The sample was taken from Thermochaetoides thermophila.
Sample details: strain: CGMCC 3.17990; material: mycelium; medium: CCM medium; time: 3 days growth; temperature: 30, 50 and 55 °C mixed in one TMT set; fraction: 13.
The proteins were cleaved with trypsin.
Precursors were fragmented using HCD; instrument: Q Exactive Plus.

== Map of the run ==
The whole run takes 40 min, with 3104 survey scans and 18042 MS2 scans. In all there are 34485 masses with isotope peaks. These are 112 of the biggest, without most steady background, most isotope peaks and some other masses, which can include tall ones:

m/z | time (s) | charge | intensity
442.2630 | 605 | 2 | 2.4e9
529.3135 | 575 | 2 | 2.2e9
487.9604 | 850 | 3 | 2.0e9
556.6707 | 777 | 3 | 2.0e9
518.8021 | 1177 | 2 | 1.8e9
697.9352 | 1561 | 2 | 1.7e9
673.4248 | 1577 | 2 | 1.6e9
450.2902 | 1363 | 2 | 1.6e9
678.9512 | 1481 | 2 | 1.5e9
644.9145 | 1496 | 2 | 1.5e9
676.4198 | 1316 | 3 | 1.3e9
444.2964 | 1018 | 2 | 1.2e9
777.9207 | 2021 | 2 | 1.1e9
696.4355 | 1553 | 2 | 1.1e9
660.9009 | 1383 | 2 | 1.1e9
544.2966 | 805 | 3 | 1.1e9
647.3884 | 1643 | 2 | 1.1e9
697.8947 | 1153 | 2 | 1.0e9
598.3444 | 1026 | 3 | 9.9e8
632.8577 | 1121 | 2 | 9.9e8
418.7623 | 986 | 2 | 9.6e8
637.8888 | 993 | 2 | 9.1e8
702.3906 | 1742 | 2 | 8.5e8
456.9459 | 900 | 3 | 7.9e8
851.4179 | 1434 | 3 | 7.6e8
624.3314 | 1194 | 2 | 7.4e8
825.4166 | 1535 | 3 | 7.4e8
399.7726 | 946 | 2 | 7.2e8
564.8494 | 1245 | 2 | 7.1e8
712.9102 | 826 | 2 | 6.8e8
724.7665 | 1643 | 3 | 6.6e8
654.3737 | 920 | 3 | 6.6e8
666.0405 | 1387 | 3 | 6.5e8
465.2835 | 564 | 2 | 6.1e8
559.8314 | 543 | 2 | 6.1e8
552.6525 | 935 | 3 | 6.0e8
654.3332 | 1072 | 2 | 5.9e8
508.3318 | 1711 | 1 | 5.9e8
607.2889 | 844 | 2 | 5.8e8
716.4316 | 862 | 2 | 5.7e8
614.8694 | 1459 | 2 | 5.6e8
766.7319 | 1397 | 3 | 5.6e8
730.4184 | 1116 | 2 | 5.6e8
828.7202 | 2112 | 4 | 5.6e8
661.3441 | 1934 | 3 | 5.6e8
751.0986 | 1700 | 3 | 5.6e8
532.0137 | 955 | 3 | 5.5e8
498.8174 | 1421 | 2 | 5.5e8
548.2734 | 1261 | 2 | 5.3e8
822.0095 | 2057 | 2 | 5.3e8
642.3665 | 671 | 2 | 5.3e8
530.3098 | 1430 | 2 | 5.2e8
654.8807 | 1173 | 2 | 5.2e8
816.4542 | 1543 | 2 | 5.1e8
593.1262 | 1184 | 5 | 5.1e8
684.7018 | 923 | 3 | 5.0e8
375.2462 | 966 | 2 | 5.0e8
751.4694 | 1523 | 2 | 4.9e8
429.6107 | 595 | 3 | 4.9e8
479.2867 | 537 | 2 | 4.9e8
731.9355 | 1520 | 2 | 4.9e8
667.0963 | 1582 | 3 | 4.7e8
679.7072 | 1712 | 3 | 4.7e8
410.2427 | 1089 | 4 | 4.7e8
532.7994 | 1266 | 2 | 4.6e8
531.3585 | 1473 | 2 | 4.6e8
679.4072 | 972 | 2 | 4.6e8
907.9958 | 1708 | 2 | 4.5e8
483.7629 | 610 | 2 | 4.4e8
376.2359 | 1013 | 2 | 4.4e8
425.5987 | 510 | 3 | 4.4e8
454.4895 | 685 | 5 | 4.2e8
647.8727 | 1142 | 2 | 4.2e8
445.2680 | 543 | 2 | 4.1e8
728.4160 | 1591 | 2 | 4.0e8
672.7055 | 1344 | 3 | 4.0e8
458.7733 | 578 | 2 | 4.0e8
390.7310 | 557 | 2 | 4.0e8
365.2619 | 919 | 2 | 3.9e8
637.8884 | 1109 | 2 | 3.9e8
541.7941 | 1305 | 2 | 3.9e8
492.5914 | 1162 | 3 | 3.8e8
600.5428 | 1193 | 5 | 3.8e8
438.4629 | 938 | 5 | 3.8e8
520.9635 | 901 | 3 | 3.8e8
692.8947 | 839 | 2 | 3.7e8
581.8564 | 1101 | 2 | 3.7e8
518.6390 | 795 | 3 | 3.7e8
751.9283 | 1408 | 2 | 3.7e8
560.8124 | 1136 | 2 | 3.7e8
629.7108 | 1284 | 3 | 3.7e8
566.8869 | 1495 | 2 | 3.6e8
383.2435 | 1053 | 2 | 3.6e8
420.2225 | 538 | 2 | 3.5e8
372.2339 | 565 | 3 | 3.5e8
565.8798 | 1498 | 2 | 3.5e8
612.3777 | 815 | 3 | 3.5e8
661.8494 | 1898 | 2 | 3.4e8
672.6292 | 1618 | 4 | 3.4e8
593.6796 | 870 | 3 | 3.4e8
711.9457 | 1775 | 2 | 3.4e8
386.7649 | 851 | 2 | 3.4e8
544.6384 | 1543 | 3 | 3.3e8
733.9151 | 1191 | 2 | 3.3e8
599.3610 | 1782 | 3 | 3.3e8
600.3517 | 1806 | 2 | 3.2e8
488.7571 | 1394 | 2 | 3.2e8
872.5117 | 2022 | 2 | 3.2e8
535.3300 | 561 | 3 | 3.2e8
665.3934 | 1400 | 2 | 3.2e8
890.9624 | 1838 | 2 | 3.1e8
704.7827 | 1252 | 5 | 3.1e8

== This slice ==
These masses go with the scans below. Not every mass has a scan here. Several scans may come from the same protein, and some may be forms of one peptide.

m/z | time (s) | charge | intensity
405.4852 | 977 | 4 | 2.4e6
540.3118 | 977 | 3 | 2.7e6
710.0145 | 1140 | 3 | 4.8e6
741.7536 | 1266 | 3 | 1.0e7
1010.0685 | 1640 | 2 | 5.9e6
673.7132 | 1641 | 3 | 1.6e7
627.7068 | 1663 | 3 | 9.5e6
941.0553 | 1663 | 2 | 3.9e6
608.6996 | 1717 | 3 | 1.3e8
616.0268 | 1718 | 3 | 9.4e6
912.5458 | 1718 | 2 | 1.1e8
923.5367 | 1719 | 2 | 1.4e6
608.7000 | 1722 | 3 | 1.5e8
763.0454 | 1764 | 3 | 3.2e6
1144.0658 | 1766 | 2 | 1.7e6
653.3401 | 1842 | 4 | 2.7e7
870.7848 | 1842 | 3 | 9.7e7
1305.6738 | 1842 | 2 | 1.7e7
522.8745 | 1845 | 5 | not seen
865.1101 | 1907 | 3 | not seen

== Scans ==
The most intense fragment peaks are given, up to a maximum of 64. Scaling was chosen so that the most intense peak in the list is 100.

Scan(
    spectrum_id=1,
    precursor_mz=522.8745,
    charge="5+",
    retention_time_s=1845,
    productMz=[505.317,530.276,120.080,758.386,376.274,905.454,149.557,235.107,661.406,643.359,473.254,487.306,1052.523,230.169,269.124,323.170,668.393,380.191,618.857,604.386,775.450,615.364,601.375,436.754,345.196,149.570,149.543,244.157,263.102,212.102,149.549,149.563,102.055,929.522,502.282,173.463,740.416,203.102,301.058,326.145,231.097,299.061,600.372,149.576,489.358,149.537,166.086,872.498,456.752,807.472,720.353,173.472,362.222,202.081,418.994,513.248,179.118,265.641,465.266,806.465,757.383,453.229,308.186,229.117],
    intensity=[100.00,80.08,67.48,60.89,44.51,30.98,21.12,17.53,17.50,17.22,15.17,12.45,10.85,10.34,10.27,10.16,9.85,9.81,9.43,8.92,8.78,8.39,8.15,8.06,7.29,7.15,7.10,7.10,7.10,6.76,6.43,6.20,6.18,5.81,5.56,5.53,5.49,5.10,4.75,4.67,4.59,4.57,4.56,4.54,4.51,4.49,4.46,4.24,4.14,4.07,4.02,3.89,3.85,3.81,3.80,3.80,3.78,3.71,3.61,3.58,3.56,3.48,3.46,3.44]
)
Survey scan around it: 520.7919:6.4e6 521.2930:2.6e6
Possible identities:
- (tmt)-DQGIDFFSSNVELGPNGVEK(tmt) - 99%
Peak labels:
376.274	y1
505.317	y2
604.386	y3
661.406	y4
775.450	y5
872.498	y6
436.754	y6^2
929.522	y7
465.266	y7^2
345.196	b1
473.254	b2
530.276	b3
643.359	b4
758.386	b5
905.454	b6
1052.523	b7
487.306	y2-18
244.157	y2-18^2
456.752	y7-17^2
513.248	b3-17
502.282	a3
615.364	a4
202.081	int(SN)
212.102	int(PN)
229.117	int(ID)
235.107	int(FS)
263.102	int(DF)
269.124	int(GPN)
326.145	int(GPNG)
102.055	Imm-E
120.080	Imm-F
230.169	cleaved tag

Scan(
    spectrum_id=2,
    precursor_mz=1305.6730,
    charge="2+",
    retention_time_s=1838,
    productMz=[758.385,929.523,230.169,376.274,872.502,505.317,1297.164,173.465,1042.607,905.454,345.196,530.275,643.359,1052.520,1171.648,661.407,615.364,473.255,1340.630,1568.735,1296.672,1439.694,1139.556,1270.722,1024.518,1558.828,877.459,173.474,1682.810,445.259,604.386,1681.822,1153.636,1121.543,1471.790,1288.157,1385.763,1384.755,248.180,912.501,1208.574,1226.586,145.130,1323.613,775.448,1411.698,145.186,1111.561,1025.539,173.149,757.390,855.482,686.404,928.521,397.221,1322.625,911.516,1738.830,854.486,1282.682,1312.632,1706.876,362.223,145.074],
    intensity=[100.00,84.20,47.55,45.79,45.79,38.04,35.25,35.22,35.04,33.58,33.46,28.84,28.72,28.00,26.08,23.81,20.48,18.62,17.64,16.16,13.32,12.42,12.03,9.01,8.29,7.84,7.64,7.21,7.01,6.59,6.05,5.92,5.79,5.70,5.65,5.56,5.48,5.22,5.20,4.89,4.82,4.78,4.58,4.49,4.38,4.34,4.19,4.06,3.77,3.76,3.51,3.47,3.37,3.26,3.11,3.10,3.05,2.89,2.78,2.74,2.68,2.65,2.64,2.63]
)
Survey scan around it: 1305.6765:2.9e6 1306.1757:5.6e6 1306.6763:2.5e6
The same neutral mass as scan 1, in a different charge state and at about the same time. The peaks in common include scan 1's b7, y1, y2, y3, y4, y5, y6 and y7.
Possible identities:
- (tmt)-DQGIDFFSSNVELGPNGVEK(tmt) - 99%
Peak labels:
376.274	y1
505.317	y2
604.386	y3
661.407	y4
775.448	y5
872.502	y6
929.523	y7
1042.607	y8
1171.648	y9
1270.722	y10
1384.755	y11
1471.790	y12
1558.828	y13
345.196	b1
473.255	b2
530.275	b3
643.359	b4
758.385	b5
905.454	b6
1052.520	b7
1139.556	b8
1226.586	b9
1340.630	b10
1439.694	b11
1568.735	b12
1681.822	b13
1738.830	b14
854.486	y6-18
855.482	y6-17
911.516	y7-18
912.501	y7-17
1153.636	y9-18
1121.543	b8-18
1208.574	b9-18
1322.625	b10-18
1323.613	b10-17
445.259	a2
615.364	a4
877.459	a6
1111.561	a8
1312.632	a10
1411.698	a11
1296.672	p-18^2
1297.164	p-17^2
230.169	cleaved tag
1385.763	y11+i

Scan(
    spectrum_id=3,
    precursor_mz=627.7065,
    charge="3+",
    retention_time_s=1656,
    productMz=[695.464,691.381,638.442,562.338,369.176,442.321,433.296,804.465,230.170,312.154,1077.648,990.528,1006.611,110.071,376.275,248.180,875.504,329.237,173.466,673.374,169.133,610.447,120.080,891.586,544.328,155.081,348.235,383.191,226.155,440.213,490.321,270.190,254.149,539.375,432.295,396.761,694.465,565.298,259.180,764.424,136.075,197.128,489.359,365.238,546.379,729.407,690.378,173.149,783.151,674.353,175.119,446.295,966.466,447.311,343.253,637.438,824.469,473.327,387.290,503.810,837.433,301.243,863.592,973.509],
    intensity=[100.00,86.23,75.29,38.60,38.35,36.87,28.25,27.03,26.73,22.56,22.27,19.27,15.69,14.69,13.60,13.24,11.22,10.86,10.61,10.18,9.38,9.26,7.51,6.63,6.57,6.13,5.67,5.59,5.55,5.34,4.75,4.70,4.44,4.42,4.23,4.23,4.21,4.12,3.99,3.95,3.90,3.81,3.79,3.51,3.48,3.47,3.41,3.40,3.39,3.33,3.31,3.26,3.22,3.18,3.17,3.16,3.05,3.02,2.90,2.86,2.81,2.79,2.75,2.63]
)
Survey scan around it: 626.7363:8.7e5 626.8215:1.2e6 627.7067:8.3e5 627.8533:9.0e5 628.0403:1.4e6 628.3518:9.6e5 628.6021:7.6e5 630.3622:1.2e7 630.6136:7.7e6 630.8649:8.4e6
Possible identities:
- (tmt)-VLPVGPVDAIEE(cam)K(tmt) - 75%
- other - 25%
Peak labels:
376.275	y1
562.338	y2
691.381	y3
804.465	y4
875.504	y5
990.528	y6
329.237	b1
442.321	b2
539.375	b3
638.442	b4
695.464	b5
891.586	b7
1006.611	b8
1077.648	b9
544.328	y2-18
673.374	y3-18
674.353	y3-17
973.509	y6-17
301.243	a1
610.447	a4
863.592	a7
155.081	int(GP)
169.133	int(PV-28)
197.128	int(PV)
254.149	int(PVG)
312.154	int(PVD)
369.176	int(GPVD)
383.191	int(PVDA)
565.298	int(PVGPVD)
230.170	cleaved tag

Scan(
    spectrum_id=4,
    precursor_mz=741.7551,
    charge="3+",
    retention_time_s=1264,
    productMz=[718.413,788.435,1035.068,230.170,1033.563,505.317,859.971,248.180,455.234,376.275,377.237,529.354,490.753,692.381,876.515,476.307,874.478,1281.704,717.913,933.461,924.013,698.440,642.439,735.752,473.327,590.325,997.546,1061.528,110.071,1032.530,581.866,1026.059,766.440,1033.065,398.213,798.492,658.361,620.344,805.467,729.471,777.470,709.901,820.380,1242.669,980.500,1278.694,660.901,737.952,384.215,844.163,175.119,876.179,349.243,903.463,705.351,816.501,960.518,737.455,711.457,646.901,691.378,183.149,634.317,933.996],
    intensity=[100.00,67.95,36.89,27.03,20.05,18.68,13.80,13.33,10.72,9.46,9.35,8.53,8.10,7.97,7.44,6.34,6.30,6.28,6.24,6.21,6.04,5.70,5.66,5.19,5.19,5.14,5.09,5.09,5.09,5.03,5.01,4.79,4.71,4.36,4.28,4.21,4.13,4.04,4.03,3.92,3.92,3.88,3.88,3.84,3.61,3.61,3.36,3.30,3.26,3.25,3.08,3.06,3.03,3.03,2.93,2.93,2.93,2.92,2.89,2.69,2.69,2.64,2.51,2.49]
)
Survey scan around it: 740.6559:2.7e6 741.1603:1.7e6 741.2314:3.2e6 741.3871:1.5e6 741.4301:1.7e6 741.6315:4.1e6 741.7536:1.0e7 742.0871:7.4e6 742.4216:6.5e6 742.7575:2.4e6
Possible identities:
- (tmt)-FVSEIK(tmt)GTDPADEK(tmt) - 99%
Peak labels:
376.275	y1
505.317	y2
620.344	y3
691.378	y4
788.435	y5
903.463	y6
1061.528	y8
709.901	y9^2
766.440	y10^2
874.478	y12^2
924.013	y13^2
377.237	b1
476.307	b2
692.381	b4
805.467	b5
581.866	b6^2
660.901	b8^2
718.413	b9^2
859.971	b12^2
349.243	a1
777.470	a5
735.752	p-18^3
230.170	cleaved tag

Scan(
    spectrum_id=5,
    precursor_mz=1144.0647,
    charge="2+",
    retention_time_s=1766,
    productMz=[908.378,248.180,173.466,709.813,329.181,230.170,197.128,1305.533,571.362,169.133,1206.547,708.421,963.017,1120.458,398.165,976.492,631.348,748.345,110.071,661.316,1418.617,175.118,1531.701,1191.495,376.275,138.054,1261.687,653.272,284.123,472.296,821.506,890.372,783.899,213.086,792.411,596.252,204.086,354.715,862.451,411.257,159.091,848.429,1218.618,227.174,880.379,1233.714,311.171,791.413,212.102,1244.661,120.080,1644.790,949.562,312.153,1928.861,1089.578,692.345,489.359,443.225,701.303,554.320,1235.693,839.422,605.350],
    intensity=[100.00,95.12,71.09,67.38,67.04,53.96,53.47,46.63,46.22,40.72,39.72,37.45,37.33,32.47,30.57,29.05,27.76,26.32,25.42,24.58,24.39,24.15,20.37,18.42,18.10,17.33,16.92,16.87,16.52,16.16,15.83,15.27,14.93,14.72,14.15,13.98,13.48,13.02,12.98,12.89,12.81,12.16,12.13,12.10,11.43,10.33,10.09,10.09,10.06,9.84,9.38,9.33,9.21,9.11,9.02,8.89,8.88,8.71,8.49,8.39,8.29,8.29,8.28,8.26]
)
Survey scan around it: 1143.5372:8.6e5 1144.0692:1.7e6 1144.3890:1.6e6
Possible identities:
- (tmt)-AC(cam)AESC(cam)PDANILIISNPVN - 99%
Peak labels:
329.181	y3
443.225	y4
661.316	b4
748.345	b5
908.378	b6
1120.458	b8
1191.495	b9
1305.533	b10
1418.617	b11
1531.701	b12
1644.790	b13
311.171	y3-18
312.153	y3-17
890.372	b6-18
880.379	a6
284.123	int(PDA)
398.165	int(PDAN)
230.170	cleaved tag

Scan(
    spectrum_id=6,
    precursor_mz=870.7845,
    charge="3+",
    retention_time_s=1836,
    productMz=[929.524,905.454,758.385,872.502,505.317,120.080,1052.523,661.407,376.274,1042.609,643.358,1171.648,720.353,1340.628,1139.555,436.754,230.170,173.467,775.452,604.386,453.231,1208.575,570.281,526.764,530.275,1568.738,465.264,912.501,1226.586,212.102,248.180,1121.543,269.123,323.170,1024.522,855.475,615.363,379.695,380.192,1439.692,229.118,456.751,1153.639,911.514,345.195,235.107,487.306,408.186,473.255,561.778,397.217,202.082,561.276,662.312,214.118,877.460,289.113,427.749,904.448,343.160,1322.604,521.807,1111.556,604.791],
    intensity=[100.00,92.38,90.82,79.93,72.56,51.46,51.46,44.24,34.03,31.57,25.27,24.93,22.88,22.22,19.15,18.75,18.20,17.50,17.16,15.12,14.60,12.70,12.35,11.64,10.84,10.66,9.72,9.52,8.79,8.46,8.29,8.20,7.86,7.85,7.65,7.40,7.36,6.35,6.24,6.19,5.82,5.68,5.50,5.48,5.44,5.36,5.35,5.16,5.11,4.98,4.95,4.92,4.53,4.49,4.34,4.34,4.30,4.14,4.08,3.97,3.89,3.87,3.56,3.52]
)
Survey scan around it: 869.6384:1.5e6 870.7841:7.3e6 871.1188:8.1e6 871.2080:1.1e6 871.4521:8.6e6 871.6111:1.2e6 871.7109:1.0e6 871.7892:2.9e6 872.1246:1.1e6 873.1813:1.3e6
The same neutral mass as scan 2, at another charge and at about the same time. The peaks in common include that scan's y2, y3, y4, y5, y6, y7, y8 and y9.
Possible identities:
- (tmt)-DQGIDFFSSNVELGPNGVEK(tmt) - 99%
Peak labels:
376.274	y1
505.317	y2
604.386	y3
661.407	y4
775.452	y5
872.502	y6
436.754	y6^2
929.524	y7
465.264	y7^2
1042.609	y8
521.807	y8^2
1171.648	y9
345.195	b1
473.255	b2
530.275	b3
643.358	b4
758.385	b5
905.454	b6
1052.523	b7
1139.555	b8
1226.586	b9
1340.628	b10
1439.692	b11
1568.738	b12
487.306	y2-18
855.475	y6-17
427.749	y6-18^2
911.514	y7-18
912.501	y7-17
456.751	y7-17^2
1153.639	y9-18
1121.543	b8-18
1208.575	b9-18
615.363	a4
877.460	a6
1024.522	a7
1111.556	a8
202.082	int(SN)
212.102	int(PN)
214.118	int(NV)
229.118	int(ID)
235.107	int(FS)
269.123	int(GPN)
289.113	int(SSN)
343.160	int(NVE)
120.080	Imm-F
230.170	cleaved tag

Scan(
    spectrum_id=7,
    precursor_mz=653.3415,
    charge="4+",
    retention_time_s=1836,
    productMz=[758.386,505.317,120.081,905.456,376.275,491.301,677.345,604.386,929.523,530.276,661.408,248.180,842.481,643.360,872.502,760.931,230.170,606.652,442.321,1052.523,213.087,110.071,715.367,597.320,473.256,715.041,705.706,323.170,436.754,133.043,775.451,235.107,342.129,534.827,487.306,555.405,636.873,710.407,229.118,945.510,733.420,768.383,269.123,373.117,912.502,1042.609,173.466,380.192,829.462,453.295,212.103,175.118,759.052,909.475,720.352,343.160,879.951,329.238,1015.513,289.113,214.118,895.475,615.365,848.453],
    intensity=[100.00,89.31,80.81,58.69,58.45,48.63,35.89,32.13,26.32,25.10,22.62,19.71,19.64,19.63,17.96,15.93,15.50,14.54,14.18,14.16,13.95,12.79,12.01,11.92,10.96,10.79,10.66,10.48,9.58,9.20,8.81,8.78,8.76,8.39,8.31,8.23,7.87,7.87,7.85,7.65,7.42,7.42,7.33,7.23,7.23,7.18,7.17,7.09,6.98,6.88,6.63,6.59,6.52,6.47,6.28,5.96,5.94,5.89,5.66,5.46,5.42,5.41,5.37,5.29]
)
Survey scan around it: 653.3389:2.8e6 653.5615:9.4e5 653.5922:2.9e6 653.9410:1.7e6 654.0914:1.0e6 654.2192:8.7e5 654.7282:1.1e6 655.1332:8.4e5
Same neutral mass as scan 1, at another charge and at about the same time. The peaks in common include that scan's y1, y2, y3, y4, y5, y6, y6^2 and y7.
Possible identities:
- (tmt)-DQGIDFFSSNVELGPNGVEK(tmt) - 99%
Peak labels:
376.275	y1
505.317	y2
604.386	y3
661.408	y4
775.451	y5
872.502	y6
436.754	y6^2
929.523	y7
1042.609	y8
473.256	b2
530.276	b3
643.360	b4
758.386	b5
905.456	b6
1052.523	b7
487.306	y2-18
912.502	y7-17
615.365	a4
212.103	int(PN)
214.118	int(NV)
229.118	int(ID)
235.107	int(FS)
269.123	int(GPN)
289.113	int(SSN)
343.160	int(NVE)
120.081	Imm-F
230.170	cleaved tag

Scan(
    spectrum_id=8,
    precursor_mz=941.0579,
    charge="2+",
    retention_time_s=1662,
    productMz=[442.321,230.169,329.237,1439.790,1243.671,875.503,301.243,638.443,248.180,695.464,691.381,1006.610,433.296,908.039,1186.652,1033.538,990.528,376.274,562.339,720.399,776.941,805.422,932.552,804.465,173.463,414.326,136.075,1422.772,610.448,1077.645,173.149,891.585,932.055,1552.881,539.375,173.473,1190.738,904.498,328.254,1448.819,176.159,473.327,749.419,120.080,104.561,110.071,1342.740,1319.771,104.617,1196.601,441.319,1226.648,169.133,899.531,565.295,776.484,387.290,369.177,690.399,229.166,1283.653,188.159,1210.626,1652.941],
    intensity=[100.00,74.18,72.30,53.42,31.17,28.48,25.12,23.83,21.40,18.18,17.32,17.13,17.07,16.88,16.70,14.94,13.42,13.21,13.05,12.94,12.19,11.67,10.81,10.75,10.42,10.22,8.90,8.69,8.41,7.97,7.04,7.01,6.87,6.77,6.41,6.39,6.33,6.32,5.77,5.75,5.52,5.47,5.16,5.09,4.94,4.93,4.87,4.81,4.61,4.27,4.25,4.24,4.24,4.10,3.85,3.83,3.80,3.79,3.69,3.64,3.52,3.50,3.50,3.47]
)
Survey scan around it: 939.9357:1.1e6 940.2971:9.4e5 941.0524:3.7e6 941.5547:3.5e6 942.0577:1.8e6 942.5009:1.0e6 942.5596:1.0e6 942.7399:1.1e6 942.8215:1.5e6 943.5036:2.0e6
Possible identities:
- (tmt)-VLPVGPVDAIEE(cam)K(tmt) - 90%
Peak labels:
376.274	y1
562.339	y2
691.381	y3
804.465	y4
875.503	y5
990.528	y6
1186.652	y8
1243.671	y9
1342.740	y10
1439.790	y11
720.399	y11^2
1552.881	y12
776.941	y12^2
329.237	b1
442.321	b2
539.375	b3
638.443	b4
695.464	b5
891.585	b7
1006.610	b8
1077.645	b9
1190.738	b10
1319.771	b11
1226.648	y9-17
1422.772	y11-17
301.243	a1
414.326	a2
610.448	a4
932.055	p-18^2
932.552	p-17^2
369.177	int(GPVD)
565.295	int(PVGPVD)
230.169	cleaved tag

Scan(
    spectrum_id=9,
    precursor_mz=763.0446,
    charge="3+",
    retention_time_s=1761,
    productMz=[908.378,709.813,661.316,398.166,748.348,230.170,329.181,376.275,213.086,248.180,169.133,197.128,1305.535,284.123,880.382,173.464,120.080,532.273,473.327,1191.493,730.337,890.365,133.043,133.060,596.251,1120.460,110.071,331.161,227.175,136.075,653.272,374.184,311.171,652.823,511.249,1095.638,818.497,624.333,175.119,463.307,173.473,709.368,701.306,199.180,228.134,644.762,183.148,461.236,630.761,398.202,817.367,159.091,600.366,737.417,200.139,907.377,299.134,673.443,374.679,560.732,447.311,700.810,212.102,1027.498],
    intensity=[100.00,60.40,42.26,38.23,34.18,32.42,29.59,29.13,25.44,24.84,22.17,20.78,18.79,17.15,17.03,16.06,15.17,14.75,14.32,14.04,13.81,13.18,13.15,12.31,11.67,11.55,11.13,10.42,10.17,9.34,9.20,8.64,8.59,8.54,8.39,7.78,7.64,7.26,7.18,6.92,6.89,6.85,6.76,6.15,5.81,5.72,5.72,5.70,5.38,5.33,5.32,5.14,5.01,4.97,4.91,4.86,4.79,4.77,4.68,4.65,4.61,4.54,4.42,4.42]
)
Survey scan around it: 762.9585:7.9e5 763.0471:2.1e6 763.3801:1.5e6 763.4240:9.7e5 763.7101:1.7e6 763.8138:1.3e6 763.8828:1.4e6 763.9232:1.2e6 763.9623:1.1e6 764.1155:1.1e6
The same neutral mass as scan 5, in a different charge state and at about the same time. The peaks in common include that scan's b4, b5, b6, b8, b9, b10 and y3.
Possible identities:
- (tmt)-AC(cam)AESC(cam)PDANILIISNPVN - 99%
Peak labels:
133.060	y1
329.181	y3
461.236	b2
532.273	b3
661.316	b4
748.348	b5
908.378	b6
1120.460	b8
1191.493	b9
1305.535	b10
311.171	y3-18
730.337	b5-18
890.365	b6-18
880.382	a6
284.123	int(PDA)
299.134	int(SNP)
398.166	int(PDAN)
398.202	int(SNPV)
511.249	int(PDANI)
624.333	int(PDANIL)
133.043	Imm-C(cam)
230.170	cleaved tag

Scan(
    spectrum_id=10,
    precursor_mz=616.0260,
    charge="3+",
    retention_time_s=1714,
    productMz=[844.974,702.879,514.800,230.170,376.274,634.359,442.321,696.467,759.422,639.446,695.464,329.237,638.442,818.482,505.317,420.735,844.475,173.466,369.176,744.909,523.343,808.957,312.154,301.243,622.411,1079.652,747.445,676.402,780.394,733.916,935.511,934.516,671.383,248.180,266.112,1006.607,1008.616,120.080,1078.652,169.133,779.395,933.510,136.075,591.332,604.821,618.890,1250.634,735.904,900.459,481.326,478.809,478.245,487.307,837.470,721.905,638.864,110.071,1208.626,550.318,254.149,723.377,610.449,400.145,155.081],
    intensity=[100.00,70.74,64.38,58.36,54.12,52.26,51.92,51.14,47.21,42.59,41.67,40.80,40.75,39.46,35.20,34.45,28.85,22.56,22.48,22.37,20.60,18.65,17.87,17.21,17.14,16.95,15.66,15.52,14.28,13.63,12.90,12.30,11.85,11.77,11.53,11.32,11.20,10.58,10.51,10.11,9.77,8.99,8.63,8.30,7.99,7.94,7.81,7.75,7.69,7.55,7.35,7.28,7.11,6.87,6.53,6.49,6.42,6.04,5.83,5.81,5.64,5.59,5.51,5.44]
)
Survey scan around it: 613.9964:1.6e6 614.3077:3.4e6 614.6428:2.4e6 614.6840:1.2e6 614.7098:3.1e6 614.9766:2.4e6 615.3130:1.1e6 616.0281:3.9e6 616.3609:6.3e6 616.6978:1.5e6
Relative to scan 8, this peptide measures about 35.05 Da lighter. The peaks in common include that scan's b1, b2, b4, b5 and y1. Moved by the same mass, divided by the ion's charge: scan 8's y9 to 1208.626, y11^2 to 702.879, y12^2 to 759.422.
Possible identities:
- (tmt)-VLPVGPVDAIEEK(tmt) and a sodium ion in place of a proton (+21.982 Da), position not fixed by the fragments - 90%
Peak labels:
376.274	y1
505.317	y2
634.359	y3
747.445	y4
818.482	y5
478.245	y6^2
1208.626	y9
604.821	y9^2
702.879	y11^2
759.422	y12^2
329.237	b1
442.321	b2
638.442	b4
695.464	b5
487.307	y2-18
301.243	a1
610.449	a4
254.149	int(PVG)
230.170	cleaved tag

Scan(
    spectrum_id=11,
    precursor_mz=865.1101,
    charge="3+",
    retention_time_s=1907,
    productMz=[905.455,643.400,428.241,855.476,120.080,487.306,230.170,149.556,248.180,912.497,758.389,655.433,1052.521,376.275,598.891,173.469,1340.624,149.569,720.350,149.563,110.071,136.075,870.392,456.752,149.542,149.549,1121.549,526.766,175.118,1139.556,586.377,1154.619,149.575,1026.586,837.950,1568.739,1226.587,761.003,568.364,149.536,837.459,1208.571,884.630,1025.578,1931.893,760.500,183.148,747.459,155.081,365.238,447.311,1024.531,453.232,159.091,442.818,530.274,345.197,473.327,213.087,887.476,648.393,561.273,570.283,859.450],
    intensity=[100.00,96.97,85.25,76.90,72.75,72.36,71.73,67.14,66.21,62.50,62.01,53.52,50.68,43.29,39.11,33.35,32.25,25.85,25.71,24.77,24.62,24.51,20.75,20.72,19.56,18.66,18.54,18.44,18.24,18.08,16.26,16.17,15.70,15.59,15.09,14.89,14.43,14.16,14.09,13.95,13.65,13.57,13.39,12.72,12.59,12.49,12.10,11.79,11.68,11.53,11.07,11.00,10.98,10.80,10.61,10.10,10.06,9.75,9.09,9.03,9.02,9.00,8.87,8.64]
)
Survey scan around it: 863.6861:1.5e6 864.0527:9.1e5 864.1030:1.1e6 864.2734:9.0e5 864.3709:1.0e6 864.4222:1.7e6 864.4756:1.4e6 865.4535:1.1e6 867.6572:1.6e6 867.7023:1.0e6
Against scan 2, this peptide measures about 17.02 Da lighter. Recurring here: scan 2's b5, b6, b7, b8, b9, b10, b12 and y1. Shifted by that mass: that scan's y6 to 855.476, y7 to 912.497, y8 to 1025.578, y9 to 1154.619.
Possible identities:
- (tmt)-DQGIDFFSSNVELGPN(-nh3)GVEK(tmt) - 70%
- other - 30%
Peak labels:
376.275	y1
855.476	y6
428.241	y6^2
912.497	y7
456.752	y7^2
1025.578	y8
1154.619	y9
345.197	b1
530.274	b3
758.389	b5
905.455	b6
1052.521	b7
1139.556	b8
1226.587	b9
1340.624	b10
1568.739	b12
487.306	y2-18
586.377	y3-18
643.400	y4-18
837.459	y6-18
1121.549	b8-18
1208.571	b9-18
1024.531	a7
155.081	int(GP)
120.080	Imm-F
230.170	cleaved tag
1026.586	y8+i

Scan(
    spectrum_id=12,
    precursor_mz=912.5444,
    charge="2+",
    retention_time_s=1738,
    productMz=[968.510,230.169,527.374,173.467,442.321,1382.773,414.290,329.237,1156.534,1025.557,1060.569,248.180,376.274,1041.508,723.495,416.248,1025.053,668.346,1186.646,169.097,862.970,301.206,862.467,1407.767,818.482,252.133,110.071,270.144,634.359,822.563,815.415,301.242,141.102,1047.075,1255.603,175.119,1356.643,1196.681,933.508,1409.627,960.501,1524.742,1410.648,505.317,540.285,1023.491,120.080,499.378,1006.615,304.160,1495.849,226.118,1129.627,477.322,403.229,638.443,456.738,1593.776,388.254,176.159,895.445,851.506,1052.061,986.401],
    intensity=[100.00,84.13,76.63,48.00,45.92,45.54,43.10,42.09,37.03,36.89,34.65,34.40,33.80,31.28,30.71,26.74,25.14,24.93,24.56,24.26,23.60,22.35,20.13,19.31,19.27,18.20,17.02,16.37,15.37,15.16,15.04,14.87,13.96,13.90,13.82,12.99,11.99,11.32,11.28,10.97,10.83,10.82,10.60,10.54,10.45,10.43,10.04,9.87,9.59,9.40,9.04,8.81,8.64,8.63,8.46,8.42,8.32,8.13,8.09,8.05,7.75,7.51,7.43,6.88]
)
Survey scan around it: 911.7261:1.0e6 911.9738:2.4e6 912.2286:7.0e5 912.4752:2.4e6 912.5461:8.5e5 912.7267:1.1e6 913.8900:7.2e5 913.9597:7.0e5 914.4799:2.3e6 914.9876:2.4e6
Compared with scan 8, the neutral mass is about 57.03 Da lighter. The peaks in common include scan 8's b1, b2, b4, b8 and y1. Moved by the same mass: scan 8's y2 to 505.317, y3 to 634.359, y5 to 818.482, y6 to 933.508, y8 to 1129.627.
Possible identities:
- (tmt)-VLPVGPVDAIEEK(tmt) - 99%
Peak labels:
376.274	y1
505.317	y2
634.359	y3
818.482	y5
933.508	y6
1129.627	y8
1186.646	y9
1382.773	y11
1495.849	y12
329.237	b1
442.321	b2
638.443	b4
1006.615	b8
301.242	a1
230.169	cleaved tag

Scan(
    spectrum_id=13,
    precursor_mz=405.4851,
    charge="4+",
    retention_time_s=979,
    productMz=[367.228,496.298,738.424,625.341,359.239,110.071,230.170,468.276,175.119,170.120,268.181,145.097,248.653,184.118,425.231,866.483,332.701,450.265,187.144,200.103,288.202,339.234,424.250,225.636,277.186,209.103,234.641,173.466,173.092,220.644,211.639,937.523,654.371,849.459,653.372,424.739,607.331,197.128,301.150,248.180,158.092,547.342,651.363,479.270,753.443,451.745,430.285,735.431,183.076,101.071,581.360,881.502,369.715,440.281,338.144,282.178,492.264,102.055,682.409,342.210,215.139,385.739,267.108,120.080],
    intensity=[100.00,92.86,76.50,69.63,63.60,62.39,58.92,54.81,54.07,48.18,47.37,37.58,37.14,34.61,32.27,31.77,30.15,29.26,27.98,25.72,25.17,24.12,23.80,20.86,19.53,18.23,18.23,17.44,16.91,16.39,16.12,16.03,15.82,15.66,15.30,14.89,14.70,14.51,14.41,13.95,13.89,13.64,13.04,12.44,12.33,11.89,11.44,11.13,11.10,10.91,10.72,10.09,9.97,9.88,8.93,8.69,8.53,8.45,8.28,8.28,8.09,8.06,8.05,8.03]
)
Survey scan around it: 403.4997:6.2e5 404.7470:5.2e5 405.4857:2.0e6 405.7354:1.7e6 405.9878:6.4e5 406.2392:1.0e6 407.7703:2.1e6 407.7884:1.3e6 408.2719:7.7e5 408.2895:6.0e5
Possible identities:
- (tmt)-HTLTAQLEHAIR - 99%
Peak labels:
175.119	y1
288.202	y2
359.239	y3
496.298	y4
248.653	y4^2
625.341	y5
738.424	y6
369.715	y6^2
866.483	y7
937.523	y8
367.228	b1
184.118	b1^2
468.276	b2
234.641	b2^2
581.360	b3
682.409	b4
753.443	b5
881.502	b6
158.092	y1-17
342.210	y3-17
479.270	y4-17
607.331	y5-18
849.459	y7-17
424.739	y7-18^2
425.231	y7-17^2
450.265	b2-18
225.636	b2-18^2
282.178	b3-18^2
332.701	b4-18^2
735.431	b5-18
339.234	a1
440.281	a2
145.097	int(TA-28)
173.092	int(TA)
187.144	int(TL-28)
197.128	int(TL-18)
200.103	int(AQ)
209.103	int(HA)
215.139	int(TL)
267.108	int(EH)
301.150	int(TAQ)
338.144	int(EHA)
101.071	Imm-Q
102.055	Imm-E
110.071	Imm-H
230.170	cleaved tag

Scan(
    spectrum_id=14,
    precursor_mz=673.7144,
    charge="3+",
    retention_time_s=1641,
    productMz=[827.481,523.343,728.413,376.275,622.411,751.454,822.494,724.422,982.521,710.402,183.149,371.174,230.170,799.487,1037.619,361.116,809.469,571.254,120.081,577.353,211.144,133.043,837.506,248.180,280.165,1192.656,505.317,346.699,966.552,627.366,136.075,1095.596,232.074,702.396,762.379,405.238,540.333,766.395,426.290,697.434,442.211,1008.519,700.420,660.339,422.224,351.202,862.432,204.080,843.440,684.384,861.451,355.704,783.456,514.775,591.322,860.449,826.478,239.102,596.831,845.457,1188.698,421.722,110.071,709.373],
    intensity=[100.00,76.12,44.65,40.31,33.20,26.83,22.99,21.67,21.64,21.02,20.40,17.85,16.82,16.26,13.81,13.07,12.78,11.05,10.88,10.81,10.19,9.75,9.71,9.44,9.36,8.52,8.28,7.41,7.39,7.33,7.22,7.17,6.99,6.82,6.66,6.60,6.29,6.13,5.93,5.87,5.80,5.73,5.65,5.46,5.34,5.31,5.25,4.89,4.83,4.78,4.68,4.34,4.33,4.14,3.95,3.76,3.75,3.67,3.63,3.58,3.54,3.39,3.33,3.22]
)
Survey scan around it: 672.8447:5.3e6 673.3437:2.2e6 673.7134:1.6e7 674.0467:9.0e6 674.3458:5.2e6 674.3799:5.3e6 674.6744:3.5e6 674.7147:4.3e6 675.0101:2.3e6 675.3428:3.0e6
Possible identities:
- (tmt)-PVNSTVPIC(cam)AEVFK(tmt) - 99%
Peak labels:
376.275	y1
523.343	y2
622.411	y3
751.454	y4
822.494	y5
982.521	y6
1095.596	y7
1192.656	y8
596.831	y8^2
426.290	b2
540.333	b3
627.366	b4
728.413	b5
827.481	b6
1037.619	b8
710.402	b5-18
809.469	b6-18
700.420	a5
799.487	a6
183.149	int(PI-28)
204.080	int(C(cam)A-28)
211.144	int(PI)
232.074	int(C(cam)A)
361.116	int(C(cam)AE)
371.174	int(PIC(cam))
442.211	int(PIC(cam)A)
571.254	int(PIC(cam)AE)
120.081	Imm-F
133.043	Imm-C(cam)
230.170	cleaved tag

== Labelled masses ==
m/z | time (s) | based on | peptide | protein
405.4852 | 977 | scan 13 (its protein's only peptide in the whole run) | (tmt)-HTLTAQLEHAIR | Putative spindle pole body component alp6 protein (G0SED1) (rests on one peptide)
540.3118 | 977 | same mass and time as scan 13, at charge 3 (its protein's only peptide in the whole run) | (tmt)-HTLTAQLEHAIR | Putative spindle pole body component alp6 protein (G0SED1) (rests on one peptide)
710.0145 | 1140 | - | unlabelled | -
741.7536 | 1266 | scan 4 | (tmt)-FVSEIK(tmt)GTDPADEK(tmt) | Malate dehydrogenase (G0S4Z3)
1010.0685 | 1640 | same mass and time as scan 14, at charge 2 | (tmt)-PVNSTVPIC(cam)AEVFK(tmt) | Malate dehydrogenase (G0S4Z3)
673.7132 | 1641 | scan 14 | (tmt)-PVNSTVPIC(cam)AEVFK(tmt) | Malate dehydrogenase (G0S4Z3)
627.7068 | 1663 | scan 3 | (tmt)-VLPVGPVDAIEE(cam)K(tmt) (uncertain) | Malate dehydrogenase (G0S4Z3), if the peptide is right
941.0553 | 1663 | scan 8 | (tmt)-VLPVGPVDAIEE(cam)K(tmt) | Malate dehydrogenase (G0S4Z3)
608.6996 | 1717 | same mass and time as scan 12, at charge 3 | (tmt)-VLPVGPVDAIEEK(tmt) | Malate dehydrogenase (G0S4Z3)
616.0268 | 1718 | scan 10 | (tmt)-VLPVGPVDAIEEK(tmt), carrying a sodium ion in place of a proton (+21.982 Da) at an undetermined site | Malate dehydrogenase (G0S4Z3)
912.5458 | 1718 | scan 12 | (tmt)-VLPVGPVDAIEEK(tmt) | Malate dehydrogenase (G0S4Z3)
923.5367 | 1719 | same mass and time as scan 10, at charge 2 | (tmt)-VLPVGPVDAIEEK(tmt) with a sodium ion in place of a proton (+21.982 Da); the site is not settled | Malate dehydrogenase (G0S4Z3)
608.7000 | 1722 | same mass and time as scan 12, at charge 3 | (tmt)-VLPVGPVDAIEEK(tmt) | Malate dehydrogenase (G0S4Z3)
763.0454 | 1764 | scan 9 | (tmt)-AC(cam)AESC(cam)PDANILIISNPVN | Malate dehydrogenase (G0S4Z3)
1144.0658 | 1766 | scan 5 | (tmt)-AC(cam)AESC(cam)PDANILIISNPVN | Malate dehydrogenase (G0S4Z3)
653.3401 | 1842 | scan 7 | (tmt)-DQGIDFFSSNVELGPNGVEK(tmt) | Malate dehydrogenase (G0S4Z3)
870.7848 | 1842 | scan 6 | (tmt)-DQGIDFFSSNVELGPNGVEK(tmt) | Malate dehydrogenase (G0S4Z3)
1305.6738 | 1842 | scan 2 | (tmt)-DQGIDFFSSNVELGPNGVEK(tmt) | Malate dehydrogenase (G0S4Z3)
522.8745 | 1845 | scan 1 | (tmt)-DQGIDFFSSNVELGPNGVEK(tmt) | Malate dehydrogenase (G0S4Z3)
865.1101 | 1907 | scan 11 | (tmt)-DQGIDFFSSNVELGPN(-nh3)GVEK(tmt) (uncertain) | Malate dehydrogenase (G0S4Z3), if the peptide is right

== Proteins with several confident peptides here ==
- Scans 1, 2, 4, 5, 6, 7, 8, 9, 10, 12 and 14: 5 peptides of Malate dehydrogenase (CTHT_0032190, G0S4Z3, Chaetomium thermophilum). These scans cover residues 123-152, 176-189 and 278-310 of its 336 residues. Scans 3 and 11 may belong here too.